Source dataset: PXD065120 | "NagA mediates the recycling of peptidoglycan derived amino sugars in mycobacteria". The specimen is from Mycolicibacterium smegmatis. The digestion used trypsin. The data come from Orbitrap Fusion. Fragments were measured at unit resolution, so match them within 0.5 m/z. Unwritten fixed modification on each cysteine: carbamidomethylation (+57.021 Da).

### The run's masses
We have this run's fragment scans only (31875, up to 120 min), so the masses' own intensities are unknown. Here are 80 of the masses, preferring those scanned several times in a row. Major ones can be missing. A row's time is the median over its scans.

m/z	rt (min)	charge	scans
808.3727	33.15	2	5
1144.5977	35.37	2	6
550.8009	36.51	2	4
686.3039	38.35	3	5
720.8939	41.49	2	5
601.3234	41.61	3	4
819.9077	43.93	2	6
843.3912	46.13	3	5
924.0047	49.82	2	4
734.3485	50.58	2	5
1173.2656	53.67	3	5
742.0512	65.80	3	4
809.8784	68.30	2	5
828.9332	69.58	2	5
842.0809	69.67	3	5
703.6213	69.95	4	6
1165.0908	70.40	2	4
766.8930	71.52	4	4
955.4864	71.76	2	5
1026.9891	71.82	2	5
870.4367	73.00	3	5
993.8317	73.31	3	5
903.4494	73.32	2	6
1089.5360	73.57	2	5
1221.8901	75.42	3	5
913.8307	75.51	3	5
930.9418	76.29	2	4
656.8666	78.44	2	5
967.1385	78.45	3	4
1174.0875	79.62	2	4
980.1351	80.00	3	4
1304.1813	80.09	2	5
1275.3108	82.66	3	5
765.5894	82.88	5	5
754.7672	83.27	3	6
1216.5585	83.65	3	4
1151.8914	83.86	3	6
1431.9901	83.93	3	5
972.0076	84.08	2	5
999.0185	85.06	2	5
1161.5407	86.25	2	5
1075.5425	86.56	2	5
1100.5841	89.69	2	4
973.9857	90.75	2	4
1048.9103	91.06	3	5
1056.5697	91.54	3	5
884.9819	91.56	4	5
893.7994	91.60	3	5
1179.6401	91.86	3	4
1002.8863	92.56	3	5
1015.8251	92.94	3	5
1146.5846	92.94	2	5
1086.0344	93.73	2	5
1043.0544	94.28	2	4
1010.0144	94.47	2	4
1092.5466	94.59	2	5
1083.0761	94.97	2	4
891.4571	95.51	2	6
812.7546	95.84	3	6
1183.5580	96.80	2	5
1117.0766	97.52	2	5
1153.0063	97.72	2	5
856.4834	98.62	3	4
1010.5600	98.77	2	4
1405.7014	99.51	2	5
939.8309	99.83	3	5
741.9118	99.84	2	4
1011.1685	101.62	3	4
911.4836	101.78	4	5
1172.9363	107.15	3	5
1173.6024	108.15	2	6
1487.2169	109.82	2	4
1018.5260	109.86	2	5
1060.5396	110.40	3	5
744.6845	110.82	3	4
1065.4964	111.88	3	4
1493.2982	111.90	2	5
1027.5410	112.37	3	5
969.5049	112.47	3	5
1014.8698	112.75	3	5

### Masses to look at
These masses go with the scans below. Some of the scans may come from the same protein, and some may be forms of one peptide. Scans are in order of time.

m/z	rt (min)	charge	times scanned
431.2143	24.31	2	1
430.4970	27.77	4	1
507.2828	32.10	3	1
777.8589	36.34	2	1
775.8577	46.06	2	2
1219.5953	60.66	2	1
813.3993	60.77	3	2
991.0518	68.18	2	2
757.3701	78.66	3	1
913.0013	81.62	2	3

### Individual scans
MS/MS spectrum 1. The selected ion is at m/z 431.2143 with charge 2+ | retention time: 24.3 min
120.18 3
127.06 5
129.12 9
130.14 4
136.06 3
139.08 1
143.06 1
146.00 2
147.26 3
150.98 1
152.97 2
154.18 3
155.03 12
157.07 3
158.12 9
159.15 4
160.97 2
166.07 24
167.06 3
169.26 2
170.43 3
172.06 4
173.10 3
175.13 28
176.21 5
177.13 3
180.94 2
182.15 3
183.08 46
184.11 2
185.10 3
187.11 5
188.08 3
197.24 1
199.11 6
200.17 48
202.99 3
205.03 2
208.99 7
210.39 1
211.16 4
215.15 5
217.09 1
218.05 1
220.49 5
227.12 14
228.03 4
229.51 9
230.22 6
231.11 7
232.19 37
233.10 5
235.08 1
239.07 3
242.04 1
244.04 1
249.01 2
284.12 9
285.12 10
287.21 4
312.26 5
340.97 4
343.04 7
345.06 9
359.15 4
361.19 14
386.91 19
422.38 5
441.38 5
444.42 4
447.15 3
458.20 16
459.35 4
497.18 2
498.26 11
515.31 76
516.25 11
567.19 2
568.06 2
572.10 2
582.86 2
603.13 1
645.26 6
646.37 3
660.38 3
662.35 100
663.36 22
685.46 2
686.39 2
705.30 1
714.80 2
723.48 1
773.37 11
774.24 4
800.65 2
What each peak is: 175.13 y1; 232.19 y2; 361.19 y3; 458.20 y4; 229.51 y4++; 515.31 y5; 662.35 y6; 200.17 b2; 158.12 y1-NH3; 215.15 y2-NH3; 498.26 y5-NH3; 773.37 y7-NH3; 386.91 y7-H2O++; 182.15 b2-H2O; 183.08 b2-NH3; 172.06 a2; 120.18 immonium F; 459.35 y4 M+1; 516.25 y5 M+1; 663.36 y6 M+1; 774.24 y7-NH3 M+1
Best hit: AQFGPEGR
Probability: 99%
Protein: Phenylalanine--tRNA ligase alpha subunit (pheS, I7FN65)

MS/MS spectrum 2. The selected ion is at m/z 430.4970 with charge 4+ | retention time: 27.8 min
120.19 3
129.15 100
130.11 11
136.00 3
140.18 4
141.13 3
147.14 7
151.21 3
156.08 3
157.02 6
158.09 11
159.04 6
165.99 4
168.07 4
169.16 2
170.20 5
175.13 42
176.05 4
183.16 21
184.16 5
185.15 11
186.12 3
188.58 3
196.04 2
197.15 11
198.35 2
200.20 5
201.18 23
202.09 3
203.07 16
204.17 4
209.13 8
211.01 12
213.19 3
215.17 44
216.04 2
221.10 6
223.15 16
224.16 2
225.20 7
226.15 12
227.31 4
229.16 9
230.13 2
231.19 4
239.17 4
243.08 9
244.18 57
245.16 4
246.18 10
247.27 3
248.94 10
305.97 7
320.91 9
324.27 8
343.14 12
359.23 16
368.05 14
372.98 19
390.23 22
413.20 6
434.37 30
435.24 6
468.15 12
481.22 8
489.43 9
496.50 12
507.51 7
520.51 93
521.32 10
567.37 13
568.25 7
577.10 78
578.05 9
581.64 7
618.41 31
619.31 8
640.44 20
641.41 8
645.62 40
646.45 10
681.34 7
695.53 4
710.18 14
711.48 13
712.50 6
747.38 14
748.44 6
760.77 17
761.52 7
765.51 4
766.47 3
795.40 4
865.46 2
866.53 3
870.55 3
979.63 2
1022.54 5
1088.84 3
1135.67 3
What each peak is: 175.13 y1; 246.18 y2; 359.23 y3; 640.44 y6; 320.91 y6++; 711.48 y7; 434.37 y8++; 520.51 y10++; 577.10 y11++; 710.18 y13++; 760.77 y14++; 200.20 b2; 567.37 b5; 158.09 y1-NH3; 229.16 y2-NH3; 183.16 b2-NH3; 645.62 y12++ or b12++; 641.41 y6 M+1; 712.50 y7 M+1
Best hit: AKTEHLGDRAPIALAR
Probability: 99%
Protein: Phenylalanine--tRNA ligase alpha subunit (pheS, I7FN65)

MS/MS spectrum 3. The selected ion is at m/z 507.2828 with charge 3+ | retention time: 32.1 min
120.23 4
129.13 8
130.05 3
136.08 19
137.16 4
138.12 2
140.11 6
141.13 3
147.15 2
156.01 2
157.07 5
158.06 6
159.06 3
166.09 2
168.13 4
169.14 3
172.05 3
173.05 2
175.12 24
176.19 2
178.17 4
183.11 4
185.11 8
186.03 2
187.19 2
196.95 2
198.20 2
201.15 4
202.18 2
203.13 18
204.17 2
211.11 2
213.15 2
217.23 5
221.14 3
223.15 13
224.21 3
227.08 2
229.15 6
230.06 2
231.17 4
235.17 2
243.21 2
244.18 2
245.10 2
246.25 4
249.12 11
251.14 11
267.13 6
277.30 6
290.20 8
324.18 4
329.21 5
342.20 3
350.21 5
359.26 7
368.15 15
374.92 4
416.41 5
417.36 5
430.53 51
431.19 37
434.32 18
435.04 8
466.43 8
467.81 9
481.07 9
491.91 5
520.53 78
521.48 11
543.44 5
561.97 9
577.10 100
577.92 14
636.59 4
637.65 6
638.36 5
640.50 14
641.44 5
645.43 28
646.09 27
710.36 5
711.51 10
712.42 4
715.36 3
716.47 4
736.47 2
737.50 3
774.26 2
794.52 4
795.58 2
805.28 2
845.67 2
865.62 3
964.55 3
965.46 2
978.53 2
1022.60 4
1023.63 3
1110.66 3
Relative to scan 2, this peptide measures about 199.13 Da lighter. Shared peaks include that scan's y1, y2, y3, y6, y7, y8++, y10++ and y11++. Shifted by that mass: scan 2's b5 to 368.15 (b3 here).
What each peak is: 175.12 y1; 246.25 y2; 359.26 y3; 543.44 y5; 640.50 y6; 711.51 y7; 434.32 y8++; 290.20 y8+++; 491.91 y9++; 520.53 y10++; 577.10 y11++; 645.43 y12++; 231.17 b2; 368.15 b3; 229.15 y2-NH3; 342.20 y3-NH3; 213.15 b2-H2O; 350.21 b3-H2O; 203.13 a2; 430.53 y12+++ or y4; 641.44 y6 M+1; 712.42 y7 M+1
Best hit: TEHLGDRAPIALAR
Probability: 99%
Protein: Phenylalanine--tRNA ligase alpha subunit (pheS, I7FN65)

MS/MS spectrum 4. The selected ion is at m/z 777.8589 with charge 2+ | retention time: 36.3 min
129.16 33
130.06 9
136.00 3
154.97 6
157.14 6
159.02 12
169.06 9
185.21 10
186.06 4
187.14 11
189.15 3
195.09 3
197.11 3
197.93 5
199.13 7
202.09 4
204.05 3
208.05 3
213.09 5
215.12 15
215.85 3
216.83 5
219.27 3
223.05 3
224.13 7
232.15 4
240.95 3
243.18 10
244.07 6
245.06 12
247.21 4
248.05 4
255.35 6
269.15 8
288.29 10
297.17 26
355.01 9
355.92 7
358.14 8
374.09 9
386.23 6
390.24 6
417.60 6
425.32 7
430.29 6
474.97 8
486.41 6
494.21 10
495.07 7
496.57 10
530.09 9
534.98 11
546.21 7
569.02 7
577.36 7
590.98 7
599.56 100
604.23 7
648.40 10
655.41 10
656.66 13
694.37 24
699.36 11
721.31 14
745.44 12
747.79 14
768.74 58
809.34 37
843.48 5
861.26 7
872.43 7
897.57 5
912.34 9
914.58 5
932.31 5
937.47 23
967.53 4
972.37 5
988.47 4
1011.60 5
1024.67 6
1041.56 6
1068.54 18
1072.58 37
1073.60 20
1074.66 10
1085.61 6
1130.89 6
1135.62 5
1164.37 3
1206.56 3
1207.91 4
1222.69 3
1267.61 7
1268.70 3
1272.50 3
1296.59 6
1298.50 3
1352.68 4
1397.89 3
What each peak is: 288.29 y2; 694.37 y6; 809.34 y7; 937.47 y8; 1068.54 y9; 534.98 y9++; 599.56 y10++; 656.66 y11++; 721.31 y12++; 243.18 b2; 358.14 b3; 861.26 b7; 1267.61 b11; 157.14 y1-H2O; 843.48 b7-H2O; 215.12 a2; 768.74 prec-H2O++; 136.00 immonium Y; 1268.70 b11 M+1
Best hit: IEDEMKDGGYELR
Probability: 99%
Protein: Heat shock protein hspX (hspX, I7FFV0)

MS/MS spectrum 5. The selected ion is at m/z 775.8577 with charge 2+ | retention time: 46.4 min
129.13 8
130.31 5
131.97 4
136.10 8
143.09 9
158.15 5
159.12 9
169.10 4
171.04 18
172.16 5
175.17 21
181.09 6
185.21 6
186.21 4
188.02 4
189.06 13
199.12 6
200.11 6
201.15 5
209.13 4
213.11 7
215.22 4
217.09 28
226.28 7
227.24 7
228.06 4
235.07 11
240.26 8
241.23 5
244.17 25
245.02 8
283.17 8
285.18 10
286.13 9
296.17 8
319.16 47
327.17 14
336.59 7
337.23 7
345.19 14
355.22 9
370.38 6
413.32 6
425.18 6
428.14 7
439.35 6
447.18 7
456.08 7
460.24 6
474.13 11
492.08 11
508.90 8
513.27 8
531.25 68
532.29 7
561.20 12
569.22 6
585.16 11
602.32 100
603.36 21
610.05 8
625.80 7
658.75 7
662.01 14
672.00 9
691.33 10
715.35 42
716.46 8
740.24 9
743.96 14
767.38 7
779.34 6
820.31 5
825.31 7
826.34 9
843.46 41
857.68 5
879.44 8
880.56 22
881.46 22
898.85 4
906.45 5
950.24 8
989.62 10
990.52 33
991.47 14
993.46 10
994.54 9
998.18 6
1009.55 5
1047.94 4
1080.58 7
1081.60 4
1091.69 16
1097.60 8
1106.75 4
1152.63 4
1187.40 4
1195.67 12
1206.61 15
What each peak is: 175.17 y1; 319.16 y3; 531.25 y5; 602.32 y6; 715.35 y7; 843.46 y8; 990.52 y9; 1091.69 y10; 1206.61 y11; 217.09 b2; 345.19 b3; 460.24 b4; 561.20 b5; 158.15 y1-NH3; 244.17 y2-H2O; 513.27 y5-H2O; 199.12 b2-H2O; 327.17 b3-H2O; 691.33 b6-NH3; 189.06 a2; 532.29 y5 M+1; 603.36 y6 M+1; 716.46 y7 M+1; 991.47 y9 M+1
Best hit: SEQDTFQIAPDGSR
Probability: 99%
Protein: Phenylalanine--tRNA ligase alpha subunit (pheS, I7FN65)

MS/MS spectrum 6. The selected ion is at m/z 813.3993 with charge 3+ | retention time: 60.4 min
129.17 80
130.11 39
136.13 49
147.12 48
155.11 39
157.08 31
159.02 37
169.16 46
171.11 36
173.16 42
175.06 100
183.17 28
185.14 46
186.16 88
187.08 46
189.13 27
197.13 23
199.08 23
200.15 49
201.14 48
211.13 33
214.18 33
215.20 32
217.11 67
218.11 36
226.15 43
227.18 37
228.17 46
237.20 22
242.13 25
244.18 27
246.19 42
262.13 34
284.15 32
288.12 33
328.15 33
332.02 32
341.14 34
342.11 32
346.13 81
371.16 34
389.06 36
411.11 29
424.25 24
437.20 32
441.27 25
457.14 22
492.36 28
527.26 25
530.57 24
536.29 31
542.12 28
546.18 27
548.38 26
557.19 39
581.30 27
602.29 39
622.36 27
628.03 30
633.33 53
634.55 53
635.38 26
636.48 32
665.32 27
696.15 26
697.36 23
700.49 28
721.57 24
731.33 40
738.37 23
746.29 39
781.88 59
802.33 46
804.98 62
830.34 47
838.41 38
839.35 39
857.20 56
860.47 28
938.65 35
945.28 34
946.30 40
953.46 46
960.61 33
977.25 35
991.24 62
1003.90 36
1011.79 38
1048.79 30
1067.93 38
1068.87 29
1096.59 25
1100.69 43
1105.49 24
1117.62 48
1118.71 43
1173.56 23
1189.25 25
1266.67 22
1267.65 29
What each peak is: 147.12 y1; 262.13 y2; 602.29 y6; 731.33 y7; 830.34 y8; 548.38 y10++; 839.35 y15++; 217.11 b2; 346.13 b3; 804.98 b14++; 1003.90 b18++; 244.18 y2-H2O; 527.26 y5-H2O; 199.08 b2-H2O; 189.13 a2; 546.18 a5; 441.27 b4-H2O or b8-H2O++
Best hit: TDELDSTHTPVFHQVEGLAVDK
Probability: 90%
Protein: Phenylalanine--tRNA ligase alpha subunit (pheS, I7FN65)

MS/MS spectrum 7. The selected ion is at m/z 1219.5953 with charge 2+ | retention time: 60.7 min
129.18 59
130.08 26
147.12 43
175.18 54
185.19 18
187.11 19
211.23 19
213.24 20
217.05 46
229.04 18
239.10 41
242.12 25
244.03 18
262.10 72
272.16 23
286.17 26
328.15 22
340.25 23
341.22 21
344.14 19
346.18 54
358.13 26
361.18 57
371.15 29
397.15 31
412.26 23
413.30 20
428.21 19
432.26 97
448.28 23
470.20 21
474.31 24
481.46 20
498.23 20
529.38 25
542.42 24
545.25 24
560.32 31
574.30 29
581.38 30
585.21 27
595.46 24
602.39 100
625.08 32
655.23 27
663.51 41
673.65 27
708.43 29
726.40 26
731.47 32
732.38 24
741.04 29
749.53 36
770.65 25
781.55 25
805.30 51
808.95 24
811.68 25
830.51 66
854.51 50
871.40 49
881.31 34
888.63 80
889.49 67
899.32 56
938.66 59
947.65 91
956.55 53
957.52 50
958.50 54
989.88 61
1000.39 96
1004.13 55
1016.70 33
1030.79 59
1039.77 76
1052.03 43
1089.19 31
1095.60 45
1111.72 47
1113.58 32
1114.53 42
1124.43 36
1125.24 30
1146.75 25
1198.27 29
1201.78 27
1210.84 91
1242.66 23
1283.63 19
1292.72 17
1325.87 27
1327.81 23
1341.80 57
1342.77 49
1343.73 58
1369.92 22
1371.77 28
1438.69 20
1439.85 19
The same neutral mass as scan 6, in a different charge state and at about the same time. Recurring here: scan 6's b2, b3, b18++, y1, y2, y6, y7 and y8.
What each peak is: 147.12 y1; 262.10 y2; 361.18 y3; 432.26 y4; 545.25 y5; 602.39 y6; 731.47 y7; 830.51 y8; 958.50 y9; 1095.60 y10; 1242.66 y11; 1341.80 y12; 1438.69 y13; 770.65 y14++; 1111.72 y20++; 217.05 b2; 346.18 b3; 574.30 b5; 899.32 b8; 1000.39 b9; 1343.73 b12; 741.04 b13++; 1004.13 b18++; 1089.19 b20++; 1146.75 b21++; 129.18 y1-H2O; 344.14 y3-NH3; 328.15 b3-H2O; 871.40 a8; 1210.84 prec-H2O++; 1342.77 y12 M+1; 1439.85 y13 M+1
Best hit: TDELDSTHTPVFHQVEGLAVDK
Probability: 99%
Protein: Phenylalanine--tRNA ligase alpha subunit (pheS, I7FN65)

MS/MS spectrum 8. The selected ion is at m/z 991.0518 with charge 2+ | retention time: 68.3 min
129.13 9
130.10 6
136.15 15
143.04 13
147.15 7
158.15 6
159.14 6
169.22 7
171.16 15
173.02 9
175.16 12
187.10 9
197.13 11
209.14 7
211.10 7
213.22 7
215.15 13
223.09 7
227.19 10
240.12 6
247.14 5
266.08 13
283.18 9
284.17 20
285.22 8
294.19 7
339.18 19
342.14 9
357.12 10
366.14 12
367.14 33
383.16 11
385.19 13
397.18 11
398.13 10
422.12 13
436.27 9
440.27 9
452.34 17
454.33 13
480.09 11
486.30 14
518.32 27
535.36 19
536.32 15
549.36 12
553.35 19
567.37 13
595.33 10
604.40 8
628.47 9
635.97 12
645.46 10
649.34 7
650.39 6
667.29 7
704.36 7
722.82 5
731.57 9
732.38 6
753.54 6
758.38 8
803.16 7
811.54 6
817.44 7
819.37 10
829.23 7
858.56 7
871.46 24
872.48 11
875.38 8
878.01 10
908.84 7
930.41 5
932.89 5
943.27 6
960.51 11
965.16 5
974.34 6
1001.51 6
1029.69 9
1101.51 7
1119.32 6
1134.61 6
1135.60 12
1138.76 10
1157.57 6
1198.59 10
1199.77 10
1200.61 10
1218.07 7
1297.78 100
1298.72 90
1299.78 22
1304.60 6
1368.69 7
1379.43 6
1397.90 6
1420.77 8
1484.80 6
What each peak is: 175.16 y1; 645.46 y6; 871.46 y8; 1101.51 y10; 1200.61 y11; 1297.78 y12; 649.34 y12++; 171.16 b2; 284.17 b3; 385.19 b4; 158.15 y1-NH3; 486.30 y4-NH3; 367.14 b4-H2O; 567.37 b6-H2O; 143.04 a2; 753.54 a8; 872.48 y8 M+1; 1298.72 y12 M+1
Best hit: GILTISVPVTEPEAAAEKR
Probability: 99%
Protein: Heat shock protein hspX (hspX, I7FFV0)

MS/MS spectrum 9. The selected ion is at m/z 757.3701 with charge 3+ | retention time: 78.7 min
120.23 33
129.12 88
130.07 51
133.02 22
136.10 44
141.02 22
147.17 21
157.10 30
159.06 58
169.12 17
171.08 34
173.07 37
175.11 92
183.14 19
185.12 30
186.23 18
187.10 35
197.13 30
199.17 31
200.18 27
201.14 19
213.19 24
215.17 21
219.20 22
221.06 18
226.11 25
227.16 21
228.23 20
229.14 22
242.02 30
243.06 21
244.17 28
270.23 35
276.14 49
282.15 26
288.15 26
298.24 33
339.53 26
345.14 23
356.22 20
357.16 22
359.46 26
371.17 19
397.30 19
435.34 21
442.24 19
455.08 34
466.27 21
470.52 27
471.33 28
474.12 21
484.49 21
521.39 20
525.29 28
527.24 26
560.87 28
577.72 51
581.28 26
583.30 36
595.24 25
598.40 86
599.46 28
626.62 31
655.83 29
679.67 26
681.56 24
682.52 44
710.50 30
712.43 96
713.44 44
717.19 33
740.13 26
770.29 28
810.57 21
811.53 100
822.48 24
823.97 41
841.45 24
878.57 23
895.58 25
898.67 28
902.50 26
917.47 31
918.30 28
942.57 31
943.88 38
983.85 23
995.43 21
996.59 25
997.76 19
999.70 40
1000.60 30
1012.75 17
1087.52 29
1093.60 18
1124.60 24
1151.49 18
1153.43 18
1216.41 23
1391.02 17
What each peak is: 175.11 y1; 288.15 y2; 598.40 y5; 712.43 y6; 811.53 y7; 942.57 y8; 999.70 y9; 397.30 b5; 199.17 b5++; 583.30 b6; 682.52 b7; 270.23 y2-H2O; 169.12 b2-NH3; 1093.60 b11-H2O; 655.83 b13-H2O++; 215.17 a3; 159.06 immonium W; 599.46 y5 M+1; 713.44 y6 M+1; 1000.60 y9 M+1
Best hit: KGGPGWVEWGGCGMVNPNVLR
Probability: 99%
Protein: Phenylalanine--tRNA ligase alpha subunit (pheS, I7FN65)

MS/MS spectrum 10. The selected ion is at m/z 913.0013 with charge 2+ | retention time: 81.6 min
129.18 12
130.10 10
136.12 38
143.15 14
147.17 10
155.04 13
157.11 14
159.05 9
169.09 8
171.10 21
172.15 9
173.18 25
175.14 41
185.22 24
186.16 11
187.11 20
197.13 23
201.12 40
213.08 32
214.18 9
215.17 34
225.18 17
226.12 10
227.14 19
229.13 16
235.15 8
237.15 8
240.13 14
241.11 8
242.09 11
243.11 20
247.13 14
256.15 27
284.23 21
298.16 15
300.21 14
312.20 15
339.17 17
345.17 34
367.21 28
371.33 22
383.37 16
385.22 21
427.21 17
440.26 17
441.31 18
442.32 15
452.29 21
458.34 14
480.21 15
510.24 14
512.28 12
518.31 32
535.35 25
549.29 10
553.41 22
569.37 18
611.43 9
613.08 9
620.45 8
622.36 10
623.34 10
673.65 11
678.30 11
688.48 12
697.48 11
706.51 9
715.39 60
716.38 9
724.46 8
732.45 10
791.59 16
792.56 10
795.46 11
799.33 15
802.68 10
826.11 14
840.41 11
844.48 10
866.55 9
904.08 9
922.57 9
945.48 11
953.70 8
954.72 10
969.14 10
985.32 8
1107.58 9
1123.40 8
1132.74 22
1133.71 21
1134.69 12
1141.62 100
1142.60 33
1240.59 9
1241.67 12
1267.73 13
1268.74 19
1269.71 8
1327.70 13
Relative to scan 8, the neutral mass is about 156.10 Da lighter. Shared peaks include scan 8's b2, b3 and b4. Moved by the same mass: scan 8's y8 to 715.39 (y7 here), y10 to 945.48 (y9 here), y12 to 1141.62 (y11 here).
What each peak is: 147.17 y1; 715.39 y7; 844.48 y8; 945.48 y9; 1141.62 y11; 1240.59 y12; 1327.70 y13; 171.10 b2; 284.23 b3; 385.22 b4; 367.21 b4-H2O; 143.15 a2; 256.15 a3; 953.70 a10; 904.08 prec-H2O++; 716.38 y7 M+1; 1142.60 y11 M+1
Best hit: GILTISVPVTEPEAAAEK
Probability: 99%
Protein: Heat shock protein hspX (hspX, I7FFV0)

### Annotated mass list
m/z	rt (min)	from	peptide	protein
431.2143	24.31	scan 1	AQFGPEGR	pheS
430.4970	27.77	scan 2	AKTEHLGDRAPIALAR	pheS
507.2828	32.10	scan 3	TEHLGDRAPIALAR	pheS
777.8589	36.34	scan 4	IEDEMKDGGYELR	hspX
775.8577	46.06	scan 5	SEQDTFQIAPDGSR	pheS
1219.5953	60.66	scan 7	TDELDSTHTPVFHQVEGLAVDK	pheS
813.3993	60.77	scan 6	TDELDSTHTPVFHQVEGLAVDK	pheS
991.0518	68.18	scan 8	GILTISVPVTEPEAAAEKR	hspX
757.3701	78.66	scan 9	KGGPGWVEWGGCGMVNPNVLR	pheS
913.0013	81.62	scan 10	GILTISVPVTEPEAAAEK	hspX

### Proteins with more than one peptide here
- Scans 1, 2, 3, 5, 6, 7 and 9: 6 peptides of Phenylalanine--tRNA ligase alpha subunit (pheS, I7FN65). These scans cover residues 45-60, 171-184, 217-238, 255-262 and 287-307 of its 356 residues.
- Scans 4, 8 and 10: 3 peptides of Heat shock protein hspX (hspX, I7FFV0). These scans cover residues 41-53 and 119-137 of its 145 residues.